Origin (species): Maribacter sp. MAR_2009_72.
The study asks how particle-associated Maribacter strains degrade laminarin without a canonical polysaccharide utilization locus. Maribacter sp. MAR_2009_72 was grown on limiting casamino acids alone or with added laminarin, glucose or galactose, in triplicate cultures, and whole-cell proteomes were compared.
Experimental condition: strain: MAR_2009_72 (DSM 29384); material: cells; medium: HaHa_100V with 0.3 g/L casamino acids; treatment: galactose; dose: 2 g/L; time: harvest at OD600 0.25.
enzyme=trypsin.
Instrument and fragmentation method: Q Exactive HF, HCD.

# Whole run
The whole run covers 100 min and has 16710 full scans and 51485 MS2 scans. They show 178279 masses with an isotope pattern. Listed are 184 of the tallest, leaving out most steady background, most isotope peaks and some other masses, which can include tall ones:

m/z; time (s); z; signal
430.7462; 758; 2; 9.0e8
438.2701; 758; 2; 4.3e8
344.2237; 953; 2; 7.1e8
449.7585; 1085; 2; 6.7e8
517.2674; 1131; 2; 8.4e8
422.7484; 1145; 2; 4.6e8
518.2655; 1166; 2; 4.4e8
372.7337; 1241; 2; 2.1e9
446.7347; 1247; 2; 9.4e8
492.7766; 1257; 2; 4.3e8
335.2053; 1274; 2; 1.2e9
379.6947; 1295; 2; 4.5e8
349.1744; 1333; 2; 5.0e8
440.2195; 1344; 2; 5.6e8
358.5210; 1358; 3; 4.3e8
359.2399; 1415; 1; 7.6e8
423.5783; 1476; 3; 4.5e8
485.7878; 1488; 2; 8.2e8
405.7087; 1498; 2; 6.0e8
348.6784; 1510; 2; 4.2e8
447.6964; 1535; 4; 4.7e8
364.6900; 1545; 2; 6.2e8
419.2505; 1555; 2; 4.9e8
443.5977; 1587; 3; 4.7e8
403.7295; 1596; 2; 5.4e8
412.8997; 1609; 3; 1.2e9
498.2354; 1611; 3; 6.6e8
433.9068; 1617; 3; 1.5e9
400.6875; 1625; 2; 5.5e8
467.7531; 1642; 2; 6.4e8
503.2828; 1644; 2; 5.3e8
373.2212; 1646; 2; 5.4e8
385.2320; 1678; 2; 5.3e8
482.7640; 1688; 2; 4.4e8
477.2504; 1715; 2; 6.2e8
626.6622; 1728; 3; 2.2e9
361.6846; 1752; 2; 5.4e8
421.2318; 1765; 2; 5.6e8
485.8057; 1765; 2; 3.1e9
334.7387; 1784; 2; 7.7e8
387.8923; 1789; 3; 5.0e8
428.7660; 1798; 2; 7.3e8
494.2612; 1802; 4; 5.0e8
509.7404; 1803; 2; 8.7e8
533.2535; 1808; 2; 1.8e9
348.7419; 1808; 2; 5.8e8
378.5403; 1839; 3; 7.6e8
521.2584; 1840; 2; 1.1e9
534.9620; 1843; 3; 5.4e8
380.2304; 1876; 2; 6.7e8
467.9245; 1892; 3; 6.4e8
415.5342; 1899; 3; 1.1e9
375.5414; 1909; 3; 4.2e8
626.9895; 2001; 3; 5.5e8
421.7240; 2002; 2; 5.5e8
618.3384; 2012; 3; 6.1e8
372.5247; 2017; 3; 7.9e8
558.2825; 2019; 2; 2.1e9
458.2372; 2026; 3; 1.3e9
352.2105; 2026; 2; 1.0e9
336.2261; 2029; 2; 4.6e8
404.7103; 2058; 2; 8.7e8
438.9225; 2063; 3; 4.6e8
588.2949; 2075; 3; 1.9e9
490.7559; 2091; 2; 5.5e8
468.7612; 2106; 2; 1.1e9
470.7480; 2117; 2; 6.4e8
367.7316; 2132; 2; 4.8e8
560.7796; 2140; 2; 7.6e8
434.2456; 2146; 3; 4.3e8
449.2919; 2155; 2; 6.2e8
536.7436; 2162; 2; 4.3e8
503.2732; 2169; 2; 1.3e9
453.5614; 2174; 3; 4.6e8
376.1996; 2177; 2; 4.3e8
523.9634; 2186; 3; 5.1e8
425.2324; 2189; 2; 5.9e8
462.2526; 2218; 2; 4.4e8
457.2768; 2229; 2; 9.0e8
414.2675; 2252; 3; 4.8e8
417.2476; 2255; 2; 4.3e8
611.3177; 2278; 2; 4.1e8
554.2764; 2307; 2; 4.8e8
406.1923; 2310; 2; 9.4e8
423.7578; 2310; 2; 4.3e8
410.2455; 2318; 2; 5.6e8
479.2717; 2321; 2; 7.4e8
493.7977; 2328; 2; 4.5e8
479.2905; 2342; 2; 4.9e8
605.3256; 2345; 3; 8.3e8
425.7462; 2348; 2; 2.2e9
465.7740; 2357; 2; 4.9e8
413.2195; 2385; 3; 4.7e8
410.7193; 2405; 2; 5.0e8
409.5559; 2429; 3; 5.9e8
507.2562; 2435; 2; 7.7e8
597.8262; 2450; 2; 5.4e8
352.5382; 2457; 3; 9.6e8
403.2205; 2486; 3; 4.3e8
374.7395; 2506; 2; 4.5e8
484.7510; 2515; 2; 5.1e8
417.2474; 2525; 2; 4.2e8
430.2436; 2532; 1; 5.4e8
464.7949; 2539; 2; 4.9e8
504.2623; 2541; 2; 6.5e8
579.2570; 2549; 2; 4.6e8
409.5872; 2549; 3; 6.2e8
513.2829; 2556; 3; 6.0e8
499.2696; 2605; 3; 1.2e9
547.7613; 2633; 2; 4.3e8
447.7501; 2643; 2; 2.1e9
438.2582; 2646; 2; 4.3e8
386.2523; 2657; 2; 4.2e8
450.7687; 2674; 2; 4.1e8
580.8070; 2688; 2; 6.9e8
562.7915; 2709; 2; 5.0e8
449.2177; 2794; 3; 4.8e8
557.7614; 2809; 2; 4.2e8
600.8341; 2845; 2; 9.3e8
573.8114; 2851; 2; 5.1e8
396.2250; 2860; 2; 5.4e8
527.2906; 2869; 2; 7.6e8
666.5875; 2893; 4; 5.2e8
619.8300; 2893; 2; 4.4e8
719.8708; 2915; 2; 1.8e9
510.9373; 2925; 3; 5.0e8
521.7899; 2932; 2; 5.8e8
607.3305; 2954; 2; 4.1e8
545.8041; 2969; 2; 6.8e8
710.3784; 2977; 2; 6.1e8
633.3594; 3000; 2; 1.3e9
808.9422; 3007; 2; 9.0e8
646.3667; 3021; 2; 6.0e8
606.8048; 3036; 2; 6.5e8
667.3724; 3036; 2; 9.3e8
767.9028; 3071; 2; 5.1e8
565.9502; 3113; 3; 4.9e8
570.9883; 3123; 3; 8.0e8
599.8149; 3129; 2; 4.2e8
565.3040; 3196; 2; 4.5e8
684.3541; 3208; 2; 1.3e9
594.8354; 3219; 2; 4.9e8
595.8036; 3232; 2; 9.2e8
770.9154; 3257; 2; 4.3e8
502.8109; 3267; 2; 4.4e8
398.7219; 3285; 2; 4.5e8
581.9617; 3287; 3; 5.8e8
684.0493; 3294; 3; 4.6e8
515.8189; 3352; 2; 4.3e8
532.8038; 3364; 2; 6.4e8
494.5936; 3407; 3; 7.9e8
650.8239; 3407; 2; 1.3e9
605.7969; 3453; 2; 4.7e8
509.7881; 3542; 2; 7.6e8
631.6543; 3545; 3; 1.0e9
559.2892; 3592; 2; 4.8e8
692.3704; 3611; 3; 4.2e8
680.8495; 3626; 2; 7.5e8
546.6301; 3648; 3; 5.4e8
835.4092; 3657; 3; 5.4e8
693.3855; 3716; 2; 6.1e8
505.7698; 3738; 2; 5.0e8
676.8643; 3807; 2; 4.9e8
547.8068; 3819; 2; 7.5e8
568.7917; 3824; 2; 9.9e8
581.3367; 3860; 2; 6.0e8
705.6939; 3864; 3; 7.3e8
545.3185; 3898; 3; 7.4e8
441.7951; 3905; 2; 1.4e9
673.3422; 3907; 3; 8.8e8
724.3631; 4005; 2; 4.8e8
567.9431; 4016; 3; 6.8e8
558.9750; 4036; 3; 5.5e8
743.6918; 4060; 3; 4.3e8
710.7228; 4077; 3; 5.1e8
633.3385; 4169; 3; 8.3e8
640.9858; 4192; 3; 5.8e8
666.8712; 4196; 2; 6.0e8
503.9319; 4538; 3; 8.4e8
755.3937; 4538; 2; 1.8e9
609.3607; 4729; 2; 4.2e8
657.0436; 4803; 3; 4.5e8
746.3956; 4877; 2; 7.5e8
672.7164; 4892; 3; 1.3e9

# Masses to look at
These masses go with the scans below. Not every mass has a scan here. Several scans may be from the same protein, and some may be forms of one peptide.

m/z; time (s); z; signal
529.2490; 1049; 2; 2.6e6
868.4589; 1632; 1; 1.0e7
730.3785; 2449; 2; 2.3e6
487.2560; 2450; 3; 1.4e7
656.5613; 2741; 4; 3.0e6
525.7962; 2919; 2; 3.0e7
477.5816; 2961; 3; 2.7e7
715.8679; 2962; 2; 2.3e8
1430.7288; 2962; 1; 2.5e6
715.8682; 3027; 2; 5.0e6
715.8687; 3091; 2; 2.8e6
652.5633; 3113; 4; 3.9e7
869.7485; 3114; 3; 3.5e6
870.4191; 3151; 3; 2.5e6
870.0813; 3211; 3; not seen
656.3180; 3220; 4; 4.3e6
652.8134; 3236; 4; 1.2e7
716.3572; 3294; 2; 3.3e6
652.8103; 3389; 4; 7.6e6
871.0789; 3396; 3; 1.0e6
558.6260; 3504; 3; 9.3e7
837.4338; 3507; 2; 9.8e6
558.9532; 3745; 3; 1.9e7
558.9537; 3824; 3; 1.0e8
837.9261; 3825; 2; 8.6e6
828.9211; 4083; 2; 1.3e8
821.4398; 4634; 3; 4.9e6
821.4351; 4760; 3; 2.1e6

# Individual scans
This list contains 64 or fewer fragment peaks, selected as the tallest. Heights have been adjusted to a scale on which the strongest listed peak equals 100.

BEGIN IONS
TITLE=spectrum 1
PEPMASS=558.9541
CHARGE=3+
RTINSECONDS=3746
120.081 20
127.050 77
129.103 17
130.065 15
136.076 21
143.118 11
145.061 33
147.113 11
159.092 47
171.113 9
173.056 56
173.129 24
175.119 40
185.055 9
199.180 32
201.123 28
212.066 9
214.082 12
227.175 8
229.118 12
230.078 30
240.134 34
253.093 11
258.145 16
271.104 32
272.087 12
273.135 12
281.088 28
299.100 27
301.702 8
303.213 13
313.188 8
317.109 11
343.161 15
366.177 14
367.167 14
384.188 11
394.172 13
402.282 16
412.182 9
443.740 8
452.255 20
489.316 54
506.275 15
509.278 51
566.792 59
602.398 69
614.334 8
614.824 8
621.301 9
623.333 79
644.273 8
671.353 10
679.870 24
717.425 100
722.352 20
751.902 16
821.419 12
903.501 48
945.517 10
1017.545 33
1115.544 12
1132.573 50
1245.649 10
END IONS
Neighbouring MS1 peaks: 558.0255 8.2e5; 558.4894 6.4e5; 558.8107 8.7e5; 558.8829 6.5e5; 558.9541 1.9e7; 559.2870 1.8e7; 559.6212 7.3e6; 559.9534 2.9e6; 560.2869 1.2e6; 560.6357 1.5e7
Peak identities:
175.12  y1
303.21  y2
402.28  y3
489.32  y4
602.40  y5
301.70  y5^2+
717.43  y6
903.50  y7
452.26  y7^2+
1017.55  y8
509.28  y8^2+
1132.57  y9
566.79  y9^2+
1245.65  y10
623.33  y10^2+
679.87  y11^2+
751.90  y13^2+
173.06  b2
230.08  b3
317.11  b4
443.74  y7-NH3^2+
1115.54  y9-NH3
614.33  y10-H2O^2+
614.82  y10-NH3^2+
212.07  b3-H2O
299.10  b4-H2O
412.18  b5-H2O
145.06  a2
173.13  internal SL-CO
199.18  internal LL-CO
201.12  internal SL
227.18  internal LL
229.12  internal LD
240.13  internal GSL-H2O
258.15  internal GSL
343.16  internal LDN
159.09  imm. W
Plausible peptides:
1. GN(deam)GSLLDNWDLSVKR: 95%
Protein: Chemotaxis protein MotB (SAMN05192540_2766, A0A1H4R5U2, Maribacter dokdonensis)

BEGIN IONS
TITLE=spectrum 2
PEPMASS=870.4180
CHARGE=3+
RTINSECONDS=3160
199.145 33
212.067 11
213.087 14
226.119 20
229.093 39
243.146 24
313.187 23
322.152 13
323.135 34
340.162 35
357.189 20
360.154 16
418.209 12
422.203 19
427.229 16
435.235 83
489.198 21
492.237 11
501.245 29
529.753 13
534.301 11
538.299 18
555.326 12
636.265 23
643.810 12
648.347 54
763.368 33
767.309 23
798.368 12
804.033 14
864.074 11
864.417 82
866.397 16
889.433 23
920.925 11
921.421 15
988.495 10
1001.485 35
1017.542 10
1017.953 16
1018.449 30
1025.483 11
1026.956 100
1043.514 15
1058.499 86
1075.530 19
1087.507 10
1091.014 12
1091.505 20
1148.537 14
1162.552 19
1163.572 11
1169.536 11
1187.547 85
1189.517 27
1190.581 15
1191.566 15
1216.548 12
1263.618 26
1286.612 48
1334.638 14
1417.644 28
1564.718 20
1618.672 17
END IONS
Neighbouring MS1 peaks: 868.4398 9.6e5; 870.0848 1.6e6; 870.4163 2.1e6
Peak identities:
435.24  y3
534.30  y4
648.35  y5
763.37  y6
864.42  y7
1001.49  y8
501.25  y8^2+
1058.50  y9
529.75  y9^2+
1187.55  y10
1286.61  y11
643.81  y11^2+
1417.64  y12
1564.72  y13
920.93  y15^2+
1026.96  y17^2+
1091.01  y18^2+
199.15  b2
313.19  b3
427.23  b4
555.33  b5
1043.51  b9
1190.58  b10
418.21  y3-NH3
492.24  y8-H2O^2+
1169.54  y10-H2O
1017.95  y17-H2O^2+
1018.45  y17-NH3^2+
538.30  b5-NH3
864.07  precursor-NH3^3+
213.09  internal PD
229.09  internal NN
243.15  internal NK
357.19  internal NNK
360.15  internal PDF
489.20  internal PDFE
636.27  internal PDFEF
767.31  internal PDFEFM
921.42  y15^2+ M+1
Plausible peptides:
1. VVNNKPDFEFMVEGHTDNVPYR isolated at M+2: 99%
Protein: Chemotaxis protein MotB (SAMN05192540_2766, A0A1H4R5U2, Maribacter dokdonensis)

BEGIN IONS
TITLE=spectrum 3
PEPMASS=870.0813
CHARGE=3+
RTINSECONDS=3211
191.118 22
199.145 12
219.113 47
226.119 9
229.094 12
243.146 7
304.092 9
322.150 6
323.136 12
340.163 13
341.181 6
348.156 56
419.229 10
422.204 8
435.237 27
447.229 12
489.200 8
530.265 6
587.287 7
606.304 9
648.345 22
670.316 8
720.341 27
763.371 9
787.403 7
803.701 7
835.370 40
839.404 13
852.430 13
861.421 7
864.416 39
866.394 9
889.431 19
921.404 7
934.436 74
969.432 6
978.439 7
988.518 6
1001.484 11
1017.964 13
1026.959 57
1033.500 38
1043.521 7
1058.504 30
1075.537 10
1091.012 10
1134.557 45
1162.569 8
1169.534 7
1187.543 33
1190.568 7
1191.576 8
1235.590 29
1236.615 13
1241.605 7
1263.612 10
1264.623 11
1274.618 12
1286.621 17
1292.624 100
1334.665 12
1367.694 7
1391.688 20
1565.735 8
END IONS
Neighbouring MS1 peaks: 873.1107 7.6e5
Peak identities:
435.24  y3
648.35  y5
763.37  y6
864.42  y7
1001.48  y8
1058.50  y9
1187.54  y10
1286.62  y11
978.44  y16^2+
1026.96  y17^2+
1091.01  y18^2+
803.70  y20^3+
199.15  b2
1043.52  b9
1190.57  b10
1169.53  y10-H2O
969.43  y16-H2O^2+
1017.96  y17-H2O^2+
587.29  b10-NH3^2+
341.18  internal KPD
489.20  internal PDFE
1191.58  b10 M+1
Plausible peptides:
1. VVNNKPDFEFMVEGHTDNVPYR isolated at M+1: 90%
Protein: Chemotaxis protein MotB (SAMN05192540_2766, A0A1H4R5U2, Maribacter dokdonensis)
Likely co-fragmented peptide: FAEVGTTVVDNSSAWR, 2+, precursor 869.92. Ions: b2 219.11, b3 348.16, y5 606.30, y6 720.34, y7 835.37, y8 934.44, y10 1134.56, y12 1292.62, y13 1391.69

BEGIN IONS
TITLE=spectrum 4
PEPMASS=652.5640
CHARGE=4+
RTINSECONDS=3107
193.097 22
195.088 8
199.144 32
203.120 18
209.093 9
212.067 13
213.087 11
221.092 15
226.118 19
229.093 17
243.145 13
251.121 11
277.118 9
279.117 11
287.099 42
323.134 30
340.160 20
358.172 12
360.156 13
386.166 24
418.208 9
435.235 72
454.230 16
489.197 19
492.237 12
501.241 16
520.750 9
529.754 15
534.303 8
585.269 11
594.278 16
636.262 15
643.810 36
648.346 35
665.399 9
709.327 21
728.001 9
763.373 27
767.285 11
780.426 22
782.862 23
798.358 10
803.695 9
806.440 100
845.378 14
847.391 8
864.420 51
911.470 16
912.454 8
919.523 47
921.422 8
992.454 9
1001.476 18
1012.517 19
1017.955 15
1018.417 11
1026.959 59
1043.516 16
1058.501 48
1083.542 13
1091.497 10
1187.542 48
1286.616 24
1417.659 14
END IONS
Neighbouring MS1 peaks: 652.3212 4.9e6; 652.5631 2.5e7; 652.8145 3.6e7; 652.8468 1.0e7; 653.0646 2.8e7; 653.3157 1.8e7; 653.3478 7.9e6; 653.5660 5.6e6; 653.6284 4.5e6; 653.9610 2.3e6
Peak identities:
435.24  y3
534.30  y4
648.35  y5
763.37  y6
864.42  y7
1001.48  y8
501.24  y8^2+
1058.50  y9
529.75  y9^2+
1187.54  y10
594.28  y10^2+
1286.62  y11
643.81  y11^2+
1417.66  y12
709.33  y12^2+
782.86  y13^2+
847.39  y14^2+
1026.96  y17^2+
803.70  y20^3+
199.14  b2
1043.52  b9
418.21  y3-NH3
492.24  y8-H2O^2+
520.75  y9-H2O^2+
585.27  y10-H2O^2+
1017.96  y17-H2O^2+
195.09  internal GH
213.09  internal PD
229.09  internal NN
243.15  internal NK
251.12  internal FM-CO
277.12  internal FE
279.12  internal FM
360.16  internal PDF
489.20  internal PDFE
636.26  internal PDFEF
Plausible peptides:
1. VVNNKPDFEFMVEGHTDNVPYR: 99%
Protein: Chemotaxis protein MotB (SAMN05192540_2766, A0A1H4R5U2, Maribacter dokdonensis)

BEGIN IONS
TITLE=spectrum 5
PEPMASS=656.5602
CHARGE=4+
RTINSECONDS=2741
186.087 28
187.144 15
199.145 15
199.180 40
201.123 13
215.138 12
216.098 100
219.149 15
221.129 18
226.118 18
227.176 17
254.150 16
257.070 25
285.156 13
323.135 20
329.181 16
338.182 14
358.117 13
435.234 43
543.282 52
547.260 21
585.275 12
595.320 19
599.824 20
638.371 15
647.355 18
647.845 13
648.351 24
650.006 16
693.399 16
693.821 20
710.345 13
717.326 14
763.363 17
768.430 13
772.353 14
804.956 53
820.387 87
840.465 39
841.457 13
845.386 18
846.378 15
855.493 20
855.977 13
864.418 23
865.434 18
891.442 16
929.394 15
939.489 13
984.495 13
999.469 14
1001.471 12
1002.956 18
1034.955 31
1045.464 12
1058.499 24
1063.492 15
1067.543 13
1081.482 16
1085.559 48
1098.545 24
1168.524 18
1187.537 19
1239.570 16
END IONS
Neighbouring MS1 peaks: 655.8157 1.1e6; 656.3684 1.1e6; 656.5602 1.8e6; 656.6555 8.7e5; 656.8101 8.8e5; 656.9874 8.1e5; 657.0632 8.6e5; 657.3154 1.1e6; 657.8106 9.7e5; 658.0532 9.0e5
Against scan 4, this peptide measures about 15.98 Da heavier. Recurring here: that scan's b2, y3, y5, y6, y7, y8, y9 and y10. Shifted by that mass, divided by the ion's charge: scan 4's y12^2+ to 717.33, y17^2+ to 1034.96.
Peak identities:
338.18  y2
435.23  y3
648.35  y5
763.36  y6
864.42  y7
1001.47  y8
1058.50  y9
1187.54  y10
717.33  y12^2+
1034.96  y17^2+
199.15  b2
1045.46  b18^2+
585.28  y10-H2O^2+
846.38  y14-H2O^2+
1002.96  y17-CH4SO^2+
Plausible peptides:
1. VVNNKPDFEFM(ox)VEGHTDNVPYR: 99%
Protein: Chemotaxis protein MotB (SAMN05192540_2766, A0A1H4R5U2, Maribacter dokdonensis)

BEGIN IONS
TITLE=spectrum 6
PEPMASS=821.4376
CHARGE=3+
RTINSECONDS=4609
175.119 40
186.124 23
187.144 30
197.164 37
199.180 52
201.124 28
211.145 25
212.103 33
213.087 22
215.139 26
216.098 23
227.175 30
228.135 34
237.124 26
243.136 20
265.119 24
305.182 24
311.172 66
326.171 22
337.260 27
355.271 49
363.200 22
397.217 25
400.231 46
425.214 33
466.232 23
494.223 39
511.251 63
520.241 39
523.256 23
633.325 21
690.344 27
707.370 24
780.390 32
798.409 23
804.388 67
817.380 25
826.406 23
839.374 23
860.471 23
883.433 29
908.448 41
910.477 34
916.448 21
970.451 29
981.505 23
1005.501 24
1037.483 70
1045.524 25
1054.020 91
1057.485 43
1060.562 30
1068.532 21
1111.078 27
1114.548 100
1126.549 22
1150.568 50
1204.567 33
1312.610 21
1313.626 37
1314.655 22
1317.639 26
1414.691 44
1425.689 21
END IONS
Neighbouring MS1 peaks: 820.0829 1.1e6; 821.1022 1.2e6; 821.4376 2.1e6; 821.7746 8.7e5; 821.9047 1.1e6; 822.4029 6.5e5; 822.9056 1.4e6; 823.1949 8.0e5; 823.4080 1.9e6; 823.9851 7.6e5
Peak identities:
175.12  y1
363.20  y3
826.41  y7
883.43  y8
970.45  y9
1057.49  y10
1204.57  y11
1317.64  y12
520.24  y10-H2O^2+
Plausible peptides:
1. GVVFVSISDKLLFSSGSYNVTSR: 90%
Protein: Chemotaxis protein MotB (SAMN05192540_2766, A0A1H4R5U2, Maribacter dokdonensis)

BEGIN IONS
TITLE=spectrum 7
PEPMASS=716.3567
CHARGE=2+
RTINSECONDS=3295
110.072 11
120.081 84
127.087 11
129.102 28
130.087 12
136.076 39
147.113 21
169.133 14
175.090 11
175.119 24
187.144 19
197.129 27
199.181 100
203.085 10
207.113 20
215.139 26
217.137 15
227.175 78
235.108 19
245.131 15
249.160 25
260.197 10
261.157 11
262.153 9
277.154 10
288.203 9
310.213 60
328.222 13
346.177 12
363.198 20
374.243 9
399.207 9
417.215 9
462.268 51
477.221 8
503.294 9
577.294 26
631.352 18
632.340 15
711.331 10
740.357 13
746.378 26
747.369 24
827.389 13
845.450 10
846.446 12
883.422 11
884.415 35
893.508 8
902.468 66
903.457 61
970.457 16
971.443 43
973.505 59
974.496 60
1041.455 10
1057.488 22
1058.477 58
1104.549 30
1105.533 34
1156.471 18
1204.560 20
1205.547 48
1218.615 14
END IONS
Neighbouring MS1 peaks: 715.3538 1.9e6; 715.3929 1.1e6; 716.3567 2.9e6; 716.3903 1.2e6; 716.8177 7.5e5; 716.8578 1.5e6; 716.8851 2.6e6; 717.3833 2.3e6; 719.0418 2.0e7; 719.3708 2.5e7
Peak identities:
175.12  y1
262.15  y2
363.20  y3
462.27  y4
577.29  y5
740.36  y6
827.39  y7
884.42  y8
971.44  y9
1058.48  y10
1205.55  y11
227.18  b2
374.24  b3
970.46  b9
477.22  y9-H2O^2+
1041.46  y10-NH3
199.18  a2
207.11  internal FS-CO
235.11  internal FS
120.08  imm. F
136.08  imm. Y
Plausible peptides:
1. LLFSSGSYN(deam)VTSR: 99%
Protein: Chemotaxis protein MotB (SAMN05192540_2766, A0A1H4R5U2, Maribacter dokdonensis)

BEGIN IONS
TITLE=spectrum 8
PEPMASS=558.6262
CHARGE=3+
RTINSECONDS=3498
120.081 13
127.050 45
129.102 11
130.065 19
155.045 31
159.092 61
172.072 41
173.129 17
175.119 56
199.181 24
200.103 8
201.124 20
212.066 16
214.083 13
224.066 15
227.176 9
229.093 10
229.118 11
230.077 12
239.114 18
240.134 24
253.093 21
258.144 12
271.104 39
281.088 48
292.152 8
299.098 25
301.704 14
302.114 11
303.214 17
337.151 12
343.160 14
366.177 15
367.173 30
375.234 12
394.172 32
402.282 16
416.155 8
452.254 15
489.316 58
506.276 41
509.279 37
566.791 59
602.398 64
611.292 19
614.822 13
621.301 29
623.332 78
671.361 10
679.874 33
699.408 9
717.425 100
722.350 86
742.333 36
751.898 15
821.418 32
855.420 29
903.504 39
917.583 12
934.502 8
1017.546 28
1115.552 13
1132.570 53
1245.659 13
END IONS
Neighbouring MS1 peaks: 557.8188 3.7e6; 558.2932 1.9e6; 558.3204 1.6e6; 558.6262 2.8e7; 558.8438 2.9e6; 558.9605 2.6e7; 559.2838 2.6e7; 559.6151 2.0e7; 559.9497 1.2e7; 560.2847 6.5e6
Relative to scan 1, the neutral mass is about 0.98 Da lighter. Recurring here: that scan's y8, y8^2+, y9, y9^2+, y10, y10^2+, y11^2+ and y13^2+. Moved by the same mass: that scan's b2 to 172.07, b3 to 229.09.
Peak identities:
175.12  y1
303.21  y2
402.28  y3
489.32  y4
602.40  y5
301.70  y5^2+
717.43  y6
903.50  y7
452.25  y7^2+
1017.55  y8
509.28  y8^2+
1132.57  y9
566.79  y9^2+
1245.66  y10
623.33  y10^2+
679.87  y11^2+
751.90  y13^2+
172.07  b2
229.09  b3
699.41  y6-H2O
1115.55  y9-NH3
614.82  y10-NH3^2+
671.36  y11-NH3^2+
155.05  b2-NH3
212.07  b3-NH3
299.10  b4-NH3
173.13  internal SL-CO
199.18  internal LL-CO
201.12  internal SL
227.18  internal LL
229.12  internal LD
230.08  internal DN
240.13  internal GSL-H2O
258.14  internal GSL
302.11  internal WD
343.16  internal LDN
416.16  internal DNW
159.09  imm. W
Plausible peptides:
1. GNGSLLDNWDLSVKR: 99%
Protein: Chemotaxis protein MotB (SAMN05192540_2766, A0A1H4R5U2, Maribacter dokdonensis)
Likely co-fragmented peptide: THQPFMLVTDMSLR, 3+, precursor 559.28. Ions: b2 239.11, b3 367.17, y3 375.23, y4 506.28, b5 611.29, y5 621.30, y6 722.35, b6 742.33, y7 821.42, b7 855.42, y8 934.50

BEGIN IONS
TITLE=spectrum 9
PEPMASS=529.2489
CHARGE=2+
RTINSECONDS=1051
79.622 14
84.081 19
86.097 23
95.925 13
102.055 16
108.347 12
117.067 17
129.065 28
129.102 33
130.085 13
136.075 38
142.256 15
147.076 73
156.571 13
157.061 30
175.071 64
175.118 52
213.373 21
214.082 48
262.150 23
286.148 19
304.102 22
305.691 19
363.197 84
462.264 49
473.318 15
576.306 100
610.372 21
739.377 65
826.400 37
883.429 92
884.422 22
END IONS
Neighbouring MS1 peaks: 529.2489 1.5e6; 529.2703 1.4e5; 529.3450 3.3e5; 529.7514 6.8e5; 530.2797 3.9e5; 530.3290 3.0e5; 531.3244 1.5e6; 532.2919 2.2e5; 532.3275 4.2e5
Compared with scan 6, this peptide measures about 1404.81 Da lighter. The peaks in common include that scan's y1, y3, y7 and y8.
Peak identities:
175.12  y1
262.15  y2
363.20  y3
462.26  y4
576.31  y5
739.38  y6
826.40  y7
883.43  y8
175.07  b2
157.06  b2-H2O
214.08  b3-H2O
147.08  a2
136.08  imm. Y
Plausible peptides:
1. SSGSYNVTSR: 99%
Protein: Chemotaxis protein MotB (SAMN05192540_2766, A0A1H4R5U2, Maribacter dokdonensis)

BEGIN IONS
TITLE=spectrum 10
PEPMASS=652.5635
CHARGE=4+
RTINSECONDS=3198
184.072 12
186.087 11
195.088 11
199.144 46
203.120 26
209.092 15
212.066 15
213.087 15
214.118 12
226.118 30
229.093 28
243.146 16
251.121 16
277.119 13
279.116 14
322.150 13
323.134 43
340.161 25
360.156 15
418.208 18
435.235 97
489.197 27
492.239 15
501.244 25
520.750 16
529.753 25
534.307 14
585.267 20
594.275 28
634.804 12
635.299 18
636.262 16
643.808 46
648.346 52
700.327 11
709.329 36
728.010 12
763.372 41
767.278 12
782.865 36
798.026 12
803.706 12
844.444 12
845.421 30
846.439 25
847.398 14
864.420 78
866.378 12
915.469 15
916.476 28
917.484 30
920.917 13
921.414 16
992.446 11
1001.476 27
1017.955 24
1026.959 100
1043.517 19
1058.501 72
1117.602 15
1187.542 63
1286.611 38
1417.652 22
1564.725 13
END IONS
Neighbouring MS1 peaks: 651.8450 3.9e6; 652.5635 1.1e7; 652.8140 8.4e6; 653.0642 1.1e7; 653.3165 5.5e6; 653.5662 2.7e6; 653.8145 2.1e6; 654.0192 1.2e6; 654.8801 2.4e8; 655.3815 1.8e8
Same precursor as scan 4, but 2 min later. The peaks in common include scan 4's y10^2+, y11, y11^2+, y12, y12^2+, y13^2+, y17^2+ and y20^3+.
Peak identities:
435.24  y3
534.31  y4
648.35  y5
763.37  y6
864.42  y7
1001.48  y8
501.24  y8^2+
1058.50  y9
529.75  y9^2+
1187.54  y10
594.28  y10^2+
1286.61  y11
643.81  y11^2+
1417.65  y12
709.33  y12^2+
1564.73  y13
782.87  y13^2+
920.92  y15^2+
1026.96  y17^2+
803.71  y20^3+
199.14  b2
1043.52  b9
418.21  y3-NH3
492.24  y8-H2O^2+
520.75  y9-H2O^2+
585.27  y10-H2O^2+
634.80  y11-H2O^2+
635.30  y11-NH3^2+
700.33  y12-H2O^2+
1017.96  y17-H2O^2+
195.09  internal GH
213.09  internal PD
214.12  internal VN
229.09  internal NN
243.15  internal NK
251.12  internal FM-CO
277.12  internal FE
279.12  internal FM
360.16  internal PDF
489.20  internal PDFE
636.26  internal PDFEF
921.41  y15^2+ M+1
Plausible peptides:
1. VVNNKPDFEFMVEGHTDNVPYR: 99%
Protein: Chemotaxis protein MotB (SAMN05192540_2766, A0A1H4R5U2, Maribacter dokdonensis)

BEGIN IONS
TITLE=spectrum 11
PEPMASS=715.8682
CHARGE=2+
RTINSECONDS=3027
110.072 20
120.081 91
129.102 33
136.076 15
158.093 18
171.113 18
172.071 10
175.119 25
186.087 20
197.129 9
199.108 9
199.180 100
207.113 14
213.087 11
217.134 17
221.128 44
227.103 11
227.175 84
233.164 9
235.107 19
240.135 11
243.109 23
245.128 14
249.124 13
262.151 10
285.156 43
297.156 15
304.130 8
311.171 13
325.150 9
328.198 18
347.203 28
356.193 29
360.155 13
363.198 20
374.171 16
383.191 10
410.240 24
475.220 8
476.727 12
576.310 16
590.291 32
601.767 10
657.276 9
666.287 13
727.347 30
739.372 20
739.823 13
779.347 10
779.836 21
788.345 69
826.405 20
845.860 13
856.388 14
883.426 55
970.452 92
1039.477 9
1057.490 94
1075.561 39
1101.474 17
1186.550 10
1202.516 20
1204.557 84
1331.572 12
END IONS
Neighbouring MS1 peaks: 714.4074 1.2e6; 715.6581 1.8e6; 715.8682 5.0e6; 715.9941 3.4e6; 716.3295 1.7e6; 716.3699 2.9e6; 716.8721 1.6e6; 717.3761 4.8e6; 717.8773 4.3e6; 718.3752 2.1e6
Relative to scan 7, this peptide measures about 0.98 Da lighter. The peaks in common include that scan's b2, y1, y2 and y3. Shifted by that mass: scan 7's y5 to 576.31, y6 to 739.37, y7 to 826.41, y8 to 883.43, y9 to 970.45.
Peak identities:
175.12  y1
262.15  y2
363.20  y3
576.31  y5
739.37  y6
826.41  y7
883.43  y8
970.45  y9
1057.49  y10
1204.56  y11
227.18  b2
158.09  y1-NH3
476.73  y9-H2O^2+
1039.48  y10-H2O
1186.55  y11-H2O
199.18  a2
207.11  internal FS-CO
235.11  internal FS
120.08  imm. F
136.08  imm. Y
Plausible peptides:
1. LLFSSGSYNVTSR: 99%
Protein: Chemotaxis protein MotB (SAMN05192540_2766, A0A1H4R5U2, Maribacter dokdonensis)
Likely co-fragmented peptide: LGNAVDPFETMNEHGADATR, 3+, precursor 715.66. Ions: b2 171.11, b3 285.16, y3 347.20, b4 356.19, y6 590.29, y7 727.35, y8 856.39, y10 1101.47, y11 1202.52, y12 1331.57

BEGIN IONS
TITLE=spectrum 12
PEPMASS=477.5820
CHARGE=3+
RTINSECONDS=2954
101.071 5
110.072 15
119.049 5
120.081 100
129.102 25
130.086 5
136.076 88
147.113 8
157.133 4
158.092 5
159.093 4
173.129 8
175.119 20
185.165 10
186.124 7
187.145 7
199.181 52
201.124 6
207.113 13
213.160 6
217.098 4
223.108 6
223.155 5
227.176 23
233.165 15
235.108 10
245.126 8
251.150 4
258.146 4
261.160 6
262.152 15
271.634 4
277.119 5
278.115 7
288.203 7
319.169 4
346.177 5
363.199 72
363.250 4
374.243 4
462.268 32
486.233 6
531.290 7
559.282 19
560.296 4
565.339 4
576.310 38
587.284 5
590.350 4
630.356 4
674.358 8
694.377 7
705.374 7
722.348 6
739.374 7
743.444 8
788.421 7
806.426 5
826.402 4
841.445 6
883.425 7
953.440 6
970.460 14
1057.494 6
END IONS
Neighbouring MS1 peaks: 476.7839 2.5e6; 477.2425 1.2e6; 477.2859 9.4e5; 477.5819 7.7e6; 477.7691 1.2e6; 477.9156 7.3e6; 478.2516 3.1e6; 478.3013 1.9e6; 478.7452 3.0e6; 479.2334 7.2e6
The same neutral mass as scan 11, in a different charge state. The peaks in common include that scan's y2, y3, y5, y6, y7, y8, y9 and y10.
Peak identities:
175.12  y1
262.15  y2
363.20  y3
462.27  y4
576.31  y5
739.37  y6
826.40  y7
883.43  y8
970.46  y9
1057.49  y10
227.18  b2
374.24  b3
158.09  y1-NH3
245.13  y2-NH3
559.28  y5-NH3
722.35  y6-NH3
953.44  y9-NH3
674.36  b7-H2O
199.18  a2
173.13  internal VT-CO
201.12  internal VT
207.11  internal FS-CO
217.10  internal FS-H2O
233.17  internal LF-CO
235.11  internal FS
261.16  internal LF
278.12  internal YN
120.08  imm. F
136.08  imm. Y
Plausible peptides:
1. LLFSSGSYNVTSR: 99%
Protein: Chemotaxis protein MotB (SAMN05192540_2766, A0A1H4R5U2, Maribacter dokdonensis)

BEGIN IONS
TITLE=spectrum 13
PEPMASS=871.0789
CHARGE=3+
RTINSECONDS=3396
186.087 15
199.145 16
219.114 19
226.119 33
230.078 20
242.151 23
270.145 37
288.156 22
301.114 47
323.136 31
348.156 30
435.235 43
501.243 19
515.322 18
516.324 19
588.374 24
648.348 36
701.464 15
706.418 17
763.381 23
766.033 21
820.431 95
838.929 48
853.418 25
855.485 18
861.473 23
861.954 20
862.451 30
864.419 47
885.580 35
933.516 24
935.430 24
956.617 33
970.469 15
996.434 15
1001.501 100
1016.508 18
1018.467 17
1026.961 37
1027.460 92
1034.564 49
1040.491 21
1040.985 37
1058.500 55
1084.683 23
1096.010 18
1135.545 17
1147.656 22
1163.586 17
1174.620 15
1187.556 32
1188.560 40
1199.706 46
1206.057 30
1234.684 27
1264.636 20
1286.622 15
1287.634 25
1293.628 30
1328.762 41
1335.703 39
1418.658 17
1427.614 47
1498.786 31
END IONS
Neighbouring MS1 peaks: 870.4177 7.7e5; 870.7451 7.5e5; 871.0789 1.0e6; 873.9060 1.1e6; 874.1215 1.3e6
Peak identities:
435.24  y3
1418.66  y12
1027.46  y17^2+
199.15  b2
Plausible peptides:
1. VVNNKPDFEFMVEGHTDDVPYR isolated at M+3: 35%
2. anything else: 65%
Protein: Chemotaxis protein MotB (SAMN05192540_2766, A0A1H4R5U2, Maribacter dokdonensis) (or a close relative), if the peptide is right

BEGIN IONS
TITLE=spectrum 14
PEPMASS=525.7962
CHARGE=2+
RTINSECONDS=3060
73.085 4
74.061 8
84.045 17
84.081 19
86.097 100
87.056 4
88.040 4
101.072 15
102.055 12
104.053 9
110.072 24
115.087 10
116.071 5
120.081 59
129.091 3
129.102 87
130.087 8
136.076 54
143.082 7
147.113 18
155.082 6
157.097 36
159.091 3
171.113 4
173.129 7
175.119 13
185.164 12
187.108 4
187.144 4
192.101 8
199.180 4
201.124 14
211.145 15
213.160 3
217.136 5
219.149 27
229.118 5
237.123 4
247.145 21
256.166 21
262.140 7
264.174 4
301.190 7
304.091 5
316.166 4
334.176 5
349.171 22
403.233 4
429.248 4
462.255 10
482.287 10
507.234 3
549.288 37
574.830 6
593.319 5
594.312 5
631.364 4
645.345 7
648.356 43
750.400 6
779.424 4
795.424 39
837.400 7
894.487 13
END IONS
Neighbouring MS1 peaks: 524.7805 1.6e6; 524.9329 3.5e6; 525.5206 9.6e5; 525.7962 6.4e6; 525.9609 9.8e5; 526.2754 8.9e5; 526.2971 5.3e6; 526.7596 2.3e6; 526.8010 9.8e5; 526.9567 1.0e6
Peak identities:
147.11  y1
262.14  y2
349.17  y3
462.26  y4
549.29  y5
648.36  y6
795.42  y7
894.49  y8
157.10  b2
256.17  b3
403.23  b4
130.09  y1-NH3
316.17  y6-NH3^2+
129.10  a2
173.13  internal SI-CO
187.11  internal VS
201.12  internal SI
219.15  internal VF-CO
247.15  internal VF
334.18  internal FVS
84.08  imm. K-NH3
86.10  imm. L/I
88.04  imm. D
120.08  imm. F
Plausible peptides:
1. GVVFVSISDK: 99%
Protein: Chemotaxis protein MotB (SAMN05192540_2766, A0A1H4R5U2, Maribacter dokdonensis)

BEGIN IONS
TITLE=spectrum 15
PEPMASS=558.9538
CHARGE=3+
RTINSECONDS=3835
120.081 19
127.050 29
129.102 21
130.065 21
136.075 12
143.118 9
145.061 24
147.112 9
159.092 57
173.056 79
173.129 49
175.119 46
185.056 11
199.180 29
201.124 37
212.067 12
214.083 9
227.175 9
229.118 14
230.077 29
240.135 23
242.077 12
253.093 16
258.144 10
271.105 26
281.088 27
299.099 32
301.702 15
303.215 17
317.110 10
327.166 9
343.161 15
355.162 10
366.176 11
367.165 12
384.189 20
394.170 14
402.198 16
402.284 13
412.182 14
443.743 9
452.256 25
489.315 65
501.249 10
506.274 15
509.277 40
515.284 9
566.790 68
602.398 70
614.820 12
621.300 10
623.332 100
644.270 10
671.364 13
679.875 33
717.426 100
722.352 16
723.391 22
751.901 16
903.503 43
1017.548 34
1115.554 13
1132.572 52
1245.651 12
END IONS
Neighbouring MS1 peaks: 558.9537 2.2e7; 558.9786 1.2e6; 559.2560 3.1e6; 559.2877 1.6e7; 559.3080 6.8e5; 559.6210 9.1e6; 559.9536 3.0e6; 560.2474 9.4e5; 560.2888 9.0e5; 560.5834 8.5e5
Same precursor as scan 1. Shared peaks include that scan's y8, y8^2+, y9, y9^2+, y10, y10^2+, y11^2+ and y13^2+.
Peak identities:
175.12  y1
303.22  y2
402.28  y3
489.32  y4
602.40  y5
301.70  y5^2+
717.43  y6
903.50  y7
452.26  y7^2+
1017.55  y8
509.28  y8^2+
1132.57  y9
566.79  y9^2+
1245.65  y10
623.33  y10^2+
679.88  y11^2+
723.39  y12^2+
751.90  y13^2+
173.06  b2
230.08  b3
317.11  b4
443.74  y7-NH3^2+
1115.55  y9-NH3
614.82  y10-NH3^2+
671.36  y11-NH3^2+
212.07  b3-H2O
299.10  b4-H2O
412.18  b5-H2O
145.06  a2
173.13  internal SL-CO
199.18  internal LL-CO
201.12  internal SL
227.18  internal LL
229.12  internal LD
240.14  internal GSL-H2O
258.14  internal GSL
343.16  internal LDN
159.09  imm. W
Plausible peptides:
1. GN(deam)GSLLDNWDLSVKR: 98%
Protein: Chemotaxis protein MotB (SAMN05192540_2766, A0A1H4R5U2, Maribacter dokdonensis)

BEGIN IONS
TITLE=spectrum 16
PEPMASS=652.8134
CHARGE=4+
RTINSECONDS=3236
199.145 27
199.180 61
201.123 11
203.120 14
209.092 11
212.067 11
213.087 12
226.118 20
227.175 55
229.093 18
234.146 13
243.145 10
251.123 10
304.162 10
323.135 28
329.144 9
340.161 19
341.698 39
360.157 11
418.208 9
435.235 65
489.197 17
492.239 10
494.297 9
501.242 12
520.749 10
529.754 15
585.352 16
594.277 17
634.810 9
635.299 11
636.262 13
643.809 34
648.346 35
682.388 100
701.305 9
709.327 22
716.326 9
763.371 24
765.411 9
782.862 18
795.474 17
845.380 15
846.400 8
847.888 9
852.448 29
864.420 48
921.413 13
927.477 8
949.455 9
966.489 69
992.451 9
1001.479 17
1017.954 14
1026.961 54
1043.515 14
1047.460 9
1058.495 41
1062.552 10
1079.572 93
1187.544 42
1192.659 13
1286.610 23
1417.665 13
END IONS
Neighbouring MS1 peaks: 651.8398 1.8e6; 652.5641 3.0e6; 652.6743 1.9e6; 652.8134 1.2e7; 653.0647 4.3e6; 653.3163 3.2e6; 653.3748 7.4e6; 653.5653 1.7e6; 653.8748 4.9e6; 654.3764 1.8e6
Peak identities:
435.24  y3
648.35  y5
763.37  y6
864.42  y7
1001.48  y8
501.24  y8^2+
1058.50  y9
529.75  y9^2+
1187.54  y10
594.28  y10^2+
1286.61  y11
643.81  y11^2+
709.33  y12^2+
782.86  y13^2+
1026.96  y17^2+
199.15  b2
1043.52  b9
418.21  y3-NH3
492.24  y8-H2O^2+
520.75  y9-H2O^2+
634.81  y11-H2O^2+
635.30  y11-NH3^2+
1017.95  y17-H2O^2+
213.09  internal PD
229.09  internal NN
243.15  internal NK
329.14  internal DNV
360.16  internal PDF
489.20  internal PDFE
636.26  internal PDFEF
Plausible peptides:
1. VVNNKPDFEFMVEGHTDNVPYR isolated at M+1: 90%
Protein: Chemotaxis protein MotB (SAMN05192540_2766, A0A1H4R5U2, Maribacter dokdonensis)

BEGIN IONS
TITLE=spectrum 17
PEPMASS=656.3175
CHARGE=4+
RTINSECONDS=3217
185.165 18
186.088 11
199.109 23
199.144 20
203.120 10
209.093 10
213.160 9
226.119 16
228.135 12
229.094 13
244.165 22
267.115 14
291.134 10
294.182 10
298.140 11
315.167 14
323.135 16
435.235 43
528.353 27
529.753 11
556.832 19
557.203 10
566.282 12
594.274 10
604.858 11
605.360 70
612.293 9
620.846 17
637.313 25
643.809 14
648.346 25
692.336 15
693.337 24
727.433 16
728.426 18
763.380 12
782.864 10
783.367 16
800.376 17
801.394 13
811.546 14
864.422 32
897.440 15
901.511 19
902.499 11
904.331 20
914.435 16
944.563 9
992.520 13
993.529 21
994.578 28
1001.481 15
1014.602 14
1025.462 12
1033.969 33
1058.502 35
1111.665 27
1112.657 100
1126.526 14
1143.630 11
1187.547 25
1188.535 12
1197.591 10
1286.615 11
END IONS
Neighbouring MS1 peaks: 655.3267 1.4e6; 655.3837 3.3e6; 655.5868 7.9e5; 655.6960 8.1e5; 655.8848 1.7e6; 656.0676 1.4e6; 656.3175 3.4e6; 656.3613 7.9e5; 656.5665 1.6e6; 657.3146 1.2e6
Peak identities: -
Plausible peptides: unassigned

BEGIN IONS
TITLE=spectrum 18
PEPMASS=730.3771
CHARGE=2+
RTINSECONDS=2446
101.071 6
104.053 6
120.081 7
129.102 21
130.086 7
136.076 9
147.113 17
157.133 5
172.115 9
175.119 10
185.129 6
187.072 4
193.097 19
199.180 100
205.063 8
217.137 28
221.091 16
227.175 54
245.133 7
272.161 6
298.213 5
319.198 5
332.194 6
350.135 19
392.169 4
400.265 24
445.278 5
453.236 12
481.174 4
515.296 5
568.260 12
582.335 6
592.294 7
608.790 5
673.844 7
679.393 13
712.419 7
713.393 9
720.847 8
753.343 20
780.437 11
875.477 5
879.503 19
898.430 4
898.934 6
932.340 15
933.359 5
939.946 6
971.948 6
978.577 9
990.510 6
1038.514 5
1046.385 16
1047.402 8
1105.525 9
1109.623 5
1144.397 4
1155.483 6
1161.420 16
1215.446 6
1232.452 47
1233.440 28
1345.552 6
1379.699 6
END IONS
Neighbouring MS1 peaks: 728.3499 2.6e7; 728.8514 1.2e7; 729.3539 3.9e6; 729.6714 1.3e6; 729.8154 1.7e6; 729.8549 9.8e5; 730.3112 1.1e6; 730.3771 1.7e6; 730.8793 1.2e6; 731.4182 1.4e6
Peak identities:
175.12  y1
400.27  y3
515.30  y4
875.48  y7
990.51  y8
1105.53  y9
673.84  y11^2+
227.18  b2
608.79  y10-NH3^2+
453.24  b4-NH3
568.26  b5-NH3
199.18  a2
101.07  imm. Q
120.08  imm. F
Plausible peptides:
1. ILQN(deam)DFNVDPKR: 90%
2. ILQ(deam)NDFNVDPKR: 5%
Protein: Chemotaxis protein MotB (SAMN05192540_2766, A0A1H4R5U2, Maribacter dokdonensis)

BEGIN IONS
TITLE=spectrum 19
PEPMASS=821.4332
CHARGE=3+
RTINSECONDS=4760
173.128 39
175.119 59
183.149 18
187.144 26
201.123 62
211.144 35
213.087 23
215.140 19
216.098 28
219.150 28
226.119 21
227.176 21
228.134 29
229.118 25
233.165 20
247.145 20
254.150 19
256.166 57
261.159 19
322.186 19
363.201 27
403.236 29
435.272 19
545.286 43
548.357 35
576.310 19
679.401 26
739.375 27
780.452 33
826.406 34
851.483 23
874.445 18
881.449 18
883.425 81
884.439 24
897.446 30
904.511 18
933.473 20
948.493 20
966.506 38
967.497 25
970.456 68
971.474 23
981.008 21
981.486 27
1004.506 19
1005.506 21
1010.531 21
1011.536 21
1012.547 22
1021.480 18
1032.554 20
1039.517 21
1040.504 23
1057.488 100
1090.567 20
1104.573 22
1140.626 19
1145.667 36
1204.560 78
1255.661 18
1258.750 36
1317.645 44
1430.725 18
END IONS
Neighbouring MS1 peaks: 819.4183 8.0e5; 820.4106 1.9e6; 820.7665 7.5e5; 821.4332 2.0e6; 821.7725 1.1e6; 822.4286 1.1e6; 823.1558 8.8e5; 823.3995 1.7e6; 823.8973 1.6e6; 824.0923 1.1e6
Same precursor as scan 6, but 3 min later. Shared peaks include that scan's y1, y3, y7, y8, y9, y10, y11 and y12.
Peak identities:
175.12  y1
363.20  y3
576.31  y5
739.38  y6
826.41  y7
883.43  y8
970.46  y9
1057.49  y10
1204.56  y11
1317.65  y12
1430.73  y13
981.01  y18^2+
256.17  b3
403.24  b4
1032.55  b10
1145.67  b11
1258.75  b12
Plausible peptides:
1. GVVFVSISDKLLFSSGSYNVTSR: 99%
Protein: Chemotaxis protein MotB (SAMN05192540_2766, A0A1H4R5U2, Maribacter dokdonensis)

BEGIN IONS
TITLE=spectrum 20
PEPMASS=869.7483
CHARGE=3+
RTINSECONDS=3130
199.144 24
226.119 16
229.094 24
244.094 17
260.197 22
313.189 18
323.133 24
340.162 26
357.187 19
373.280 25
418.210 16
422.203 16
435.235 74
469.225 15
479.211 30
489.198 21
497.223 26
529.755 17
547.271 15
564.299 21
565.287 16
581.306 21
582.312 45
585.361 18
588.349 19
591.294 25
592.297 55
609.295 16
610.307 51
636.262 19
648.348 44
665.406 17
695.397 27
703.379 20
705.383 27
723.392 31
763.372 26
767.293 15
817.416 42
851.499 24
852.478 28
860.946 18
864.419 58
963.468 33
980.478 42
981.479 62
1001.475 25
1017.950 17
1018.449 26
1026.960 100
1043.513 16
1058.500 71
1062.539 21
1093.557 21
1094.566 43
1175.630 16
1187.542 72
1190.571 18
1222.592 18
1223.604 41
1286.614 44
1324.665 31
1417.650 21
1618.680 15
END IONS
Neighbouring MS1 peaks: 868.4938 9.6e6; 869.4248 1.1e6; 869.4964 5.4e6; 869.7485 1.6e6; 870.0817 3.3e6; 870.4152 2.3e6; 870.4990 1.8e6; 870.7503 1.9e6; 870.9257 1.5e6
The same neutral mass as scan 10, at another charge. Recurring here: that scan's y7, y8, y9, y9^2+, y10, y11, y12 and y17^2+.
Peak identities:
435.24  y3
648.35  y5
763.37  y6
864.42  y7
1001.48  y8
1058.50  y9
529.76  y9^2+
1187.54  y10
1286.61  y11
1417.65  y12
1026.96  y17^2+
199.14  b2
313.19  b3
1043.51  b9
418.21  y3-NH3
1017.95  y17-H2O^2+
1018.45  y17-NH3^2+
357.19  internal NNK
489.20  internal PDFE
636.26  internal PDFEF
Plausible peptides:
1. VVNNKPDFEFMVEGHTDNVPYR: 99%
Protein: Chemotaxis protein MotB (SAMN05192540_2766, A0A1H4R5U2, Maribacter dokdonensis)

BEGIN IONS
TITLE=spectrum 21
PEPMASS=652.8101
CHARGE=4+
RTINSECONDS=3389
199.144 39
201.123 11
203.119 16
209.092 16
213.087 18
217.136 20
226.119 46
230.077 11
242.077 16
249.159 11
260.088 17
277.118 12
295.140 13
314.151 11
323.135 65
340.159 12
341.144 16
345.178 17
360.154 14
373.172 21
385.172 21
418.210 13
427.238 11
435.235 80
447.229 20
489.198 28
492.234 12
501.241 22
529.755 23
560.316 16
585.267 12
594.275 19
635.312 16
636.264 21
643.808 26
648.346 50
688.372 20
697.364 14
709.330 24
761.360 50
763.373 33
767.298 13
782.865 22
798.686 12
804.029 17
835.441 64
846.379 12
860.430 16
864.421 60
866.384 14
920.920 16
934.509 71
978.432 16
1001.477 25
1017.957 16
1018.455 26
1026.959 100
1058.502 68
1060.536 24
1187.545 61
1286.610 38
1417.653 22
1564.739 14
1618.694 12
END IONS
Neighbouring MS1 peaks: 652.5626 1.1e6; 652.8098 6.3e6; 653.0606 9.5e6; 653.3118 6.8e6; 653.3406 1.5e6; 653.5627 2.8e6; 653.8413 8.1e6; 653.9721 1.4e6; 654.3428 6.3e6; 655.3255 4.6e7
Peak identities:
435.24  y3
648.35  y5
763.37  y6
864.42  y7
1001.48  y8
501.24  y8^2+
1058.50  y9
529.76  y9^2+
1187.55  y10
594.28  y10^2+
1286.61  y11
643.81  y11^2+
1417.65  y12
709.33  y12^2+
782.87  y13^2+
920.92  y15^2+
978.43  y16^2+
1026.96  y17^2+
804.03  y20^3+
199.14  b2
418.21  y3-NH3
492.23  y8-H2O^2+
585.27  y10-H2O^2+
1017.96  y17-H2O^2+
1018.46  y17-NH3^2+
213.09  internal PD
230.08  internal N(deam)N
277.12  internal FE
360.15  internal PDF
489.20  internal PDFE
636.26  internal PDFEF
Plausible peptides:
1. VVN(deam)NKPDFEFMVEGHTDNVPYR: 30%
2. VVNNKPDFEFMVEGHTDNVPYR isolated at M+1: 30%
3. VVNN(deam)KPDFEFMVEGHTDNVPYR: 25%
4. anything else: 15%
Protein: Chemotaxis protein MotB (SAMN05192540_2766, A0A1H4R5U2, Maribacter dokdonensis)

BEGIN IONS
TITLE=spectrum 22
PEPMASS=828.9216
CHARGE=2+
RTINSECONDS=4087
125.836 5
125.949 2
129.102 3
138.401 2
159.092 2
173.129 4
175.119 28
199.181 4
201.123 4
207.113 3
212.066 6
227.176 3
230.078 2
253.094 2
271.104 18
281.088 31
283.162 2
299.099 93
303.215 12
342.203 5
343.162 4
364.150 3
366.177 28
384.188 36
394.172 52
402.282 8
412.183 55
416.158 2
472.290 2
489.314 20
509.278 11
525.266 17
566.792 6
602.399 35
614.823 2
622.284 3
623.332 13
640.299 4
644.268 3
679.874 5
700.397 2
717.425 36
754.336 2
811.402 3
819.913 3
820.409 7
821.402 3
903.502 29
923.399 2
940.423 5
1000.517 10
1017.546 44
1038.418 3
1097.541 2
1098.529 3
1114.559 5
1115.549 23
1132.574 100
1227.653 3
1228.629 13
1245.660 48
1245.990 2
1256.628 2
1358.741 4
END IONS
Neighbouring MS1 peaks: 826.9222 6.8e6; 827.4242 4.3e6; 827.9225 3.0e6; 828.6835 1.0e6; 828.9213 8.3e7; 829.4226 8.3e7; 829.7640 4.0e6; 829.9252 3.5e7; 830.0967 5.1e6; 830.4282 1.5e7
Compared with scan 8, the neutral mass is about 17.03 Da lighter. The peaks in common include that scan's y7, y8, y8^2+, y9, y9^2+, y10, y10^2+ and y11^2+. Shifted by that mass: that scan's b3 to 212.07.
Peak identities:
175.12  y1
303.22  y2
402.28  y3
489.31  y4
602.40  y5
717.43  y6
903.50  y7
1017.55  y8
509.28  y8^2+
1132.57  y9
566.79  y9^2+
1245.66  y10
623.33  y10^2+
1358.74  y11
679.87  y11^2+
212.07  b3
299.10  b4
412.18  b5
525.27  b6
640.30  b7
754.34  b8
940.42  b9
472.29  y4-NH3
700.40  y6-NH3
1000.52  y8-NH3
1114.56  y9-H2O
1115.55  y9-NH3
1227.65  y10-H2O
1228.63  y10-NH3
614.82  y10-NH3^2+
281.09  b4-H2O
394.17  b5-H2O
622.28  b7-H2O
1038.42  b10-NH3
271.10  a4
384.19  a5
819.91  precursor-H2O^2+
820.41  precursor-NH3^2+
173.13  internal SL-CO
199.18  internal LL-CO
201.12  internal SL
227.18  internal LL
230.08  internal DN
342.20  internal LLD
343.16  internal LDN
416.16  internal DNW
159.09  imm. W
Plausible peptides:
1. GN(-nh3)GSLLDNWDLSVKR: 70%
2. anything else: 30%
Protein: Chemotaxis protein MotB (SAMN05192540_2766, A0A1H4R5U2, Maribacter dokdonensis), if the peptide is right

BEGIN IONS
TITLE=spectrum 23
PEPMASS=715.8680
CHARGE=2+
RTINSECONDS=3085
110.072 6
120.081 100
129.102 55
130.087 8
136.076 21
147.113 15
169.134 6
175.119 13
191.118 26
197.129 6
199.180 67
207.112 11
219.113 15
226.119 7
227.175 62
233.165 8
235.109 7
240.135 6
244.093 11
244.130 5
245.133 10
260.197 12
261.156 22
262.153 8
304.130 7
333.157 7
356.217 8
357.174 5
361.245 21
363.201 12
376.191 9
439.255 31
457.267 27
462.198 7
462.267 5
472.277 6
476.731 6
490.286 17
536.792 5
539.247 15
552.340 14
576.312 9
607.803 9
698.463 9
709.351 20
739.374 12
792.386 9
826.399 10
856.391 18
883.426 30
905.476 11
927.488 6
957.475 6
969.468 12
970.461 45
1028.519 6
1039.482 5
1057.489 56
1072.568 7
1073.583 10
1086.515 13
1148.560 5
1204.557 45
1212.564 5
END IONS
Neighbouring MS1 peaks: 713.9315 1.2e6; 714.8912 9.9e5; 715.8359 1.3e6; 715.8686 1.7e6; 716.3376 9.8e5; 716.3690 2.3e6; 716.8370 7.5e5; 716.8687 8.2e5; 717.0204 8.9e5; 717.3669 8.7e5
The same precursor as scan 11. Recurring here: that scan's y3, y5, y6, y7, y8, y9, y10 and y11.
Peak identities:
175.12  y1
262.15  y2
363.20  y3
462.27  y4
576.31  y5
739.37  y6
826.40  y7
883.43  y8
970.46  y9
1057.49  y10
1204.56  y11
227.18  b2
969.47  b9
476.73  y9-H2O^2+
1039.48  y10-H2O
199.18  a2
207.11  internal FS-CO
235.11  internal FS
120.08  imm. F
136.08  imm. Y
Plausible peptides:
1. LLFSSGSYNVTSR: 99%
Protein: Chemotaxis protein MotB (SAMN05192540_2766, A0A1H4R5U2, Maribacter dokdonensis)
Likely co-fragmented peptide: FANELM(ox)GLYDNK, 2+, precursor 715.84. Ions: y1 147.11, b2 219.11, y2 261.16, b3 333.16, b4 462.20, y4 539.25, y6 709.35, y7 856.39, y10 1212.56

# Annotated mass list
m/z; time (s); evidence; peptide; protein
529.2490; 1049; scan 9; SSGSYNVTSR; Chemotaxis protein MotB (A0A1H4R5U2)
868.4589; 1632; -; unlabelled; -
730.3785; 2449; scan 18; ILQN(deam)DFNVDPKR (site uncertain); Chemotaxis protein MotB (A0A1H4R5U2)
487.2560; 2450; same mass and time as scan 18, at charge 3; ILQN(deam)DFNVDPKR (site uncertain); Chemotaxis protein MotB (A0A1H4R5U2)
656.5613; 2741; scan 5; VVNNKPDFEFM(ox)VEGHTDNVPYR; Chemotaxis protein MotB (A0A1H4R5U2)
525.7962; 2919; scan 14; GVVFVSISDK; Chemotaxis protein MotB (A0A1H4R5U2)
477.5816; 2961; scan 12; LLFSSGSYNVTSR; Chemotaxis protein MotB (A0A1H4R5U2)
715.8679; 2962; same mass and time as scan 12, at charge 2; LLFSSGSYNVTSR; Chemotaxis protein MotB (A0A1H4R5U2)
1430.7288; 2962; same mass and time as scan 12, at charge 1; LLFSSGSYNVTSR; Chemotaxis protein MotB (A0A1H4R5U2)
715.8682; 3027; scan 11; LLFSSGSYNVTSR; Chemotaxis protein MotB (A0A1H4R5U2)
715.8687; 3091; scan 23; LLFSSGSYNVTSR; Chemotaxis protein MotB (A0A1H4R5U2)
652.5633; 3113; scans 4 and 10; VVNNKPDFEFMVEGHTDNVPYR; Chemotaxis protein MotB (A0A1H4R5U2)
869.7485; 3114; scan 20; VVNNKPDFEFMVEGHTDNVPYR; Chemotaxis protein MotB (A0A1H4R5U2)
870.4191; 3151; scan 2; VVNNKPDFEFMVEGHTDNVPYR isolated at M+2; Chemotaxis protein MotB (A0A1H4R5U2)
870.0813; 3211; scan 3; VVNNKPDFEFMVEGHTDNVPYR isolated at M+1; Chemotaxis protein MotB (A0A1H4R5U2)
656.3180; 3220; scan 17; unlabelled; -
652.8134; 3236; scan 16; VVNNKPDFEFMVEGHTDNVPYR isolated at M+1; Chemotaxis protein MotB (A0A1H4R5U2)
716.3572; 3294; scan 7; LLFSSGSYN(deam)VTSR; Chemotaxis protein MotB (A0A1H4R5U2)
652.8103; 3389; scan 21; VVN(deam)NKPDFEFMVEGHTDNVPYR (modification uncertain); Chemotaxis protein MotB (A0A1H4R5U2)
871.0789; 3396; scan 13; VVNNKPDFEFMVEGHTDDVPYR isolated at M+3 (only a guess); Chemotaxis protein MotB (A0A1H4R5U2) (or a close relative), if the peptide is right
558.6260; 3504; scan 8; GNGSLLDNWDLSVKR; Chemotaxis protein MotB (A0A1H4R5U2)
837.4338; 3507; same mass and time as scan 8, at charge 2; GNGSLLDNWDLSVKR; Chemotaxis protein MotB (A0A1H4R5U2)
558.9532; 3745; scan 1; GN(deam)GSLLDNWDLSVKR; Chemotaxis protein MotB (A0A1H4R5U2)
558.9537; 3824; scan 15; GN(deam)GSLLDNWDLSVKR; Chemotaxis protein MotB (A0A1H4R5U2)
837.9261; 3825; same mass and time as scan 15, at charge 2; GN(deam)GSLLDNWDLSVKR; Chemotaxis protein MotB (A0A1H4R5U2)
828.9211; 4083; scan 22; GN(-nh3)GSLLDNWDLSVKR (uncertain); Chemotaxis protein MotB (A0A1H4R5U2), if the peptide is right
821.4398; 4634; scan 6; GVVFVSISDKLLFSSGSYNVTSR; Chemotaxis protein MotB (A0A1H4R5U2)
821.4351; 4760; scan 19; GVVFVSISDKLLFSSGSYNVTSR; Chemotaxis protein MotB (A0A1H4R5U2)

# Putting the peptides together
- Scans 1, 2, 3, 4, 5, 6, 7, 8, 9, 10, 11, 12, 14, 15, 16, 18, 19, 20, 21 and 23: 7 peptides of Chemotaxis protein MotB (SAMN05192540_2766, A0A1H4R5U2, Maribacter dokdonensis). These scans cover residues 148-170, 181-217 and 224-235 of its 284 residues. Scans 13 and 22 may belong here too.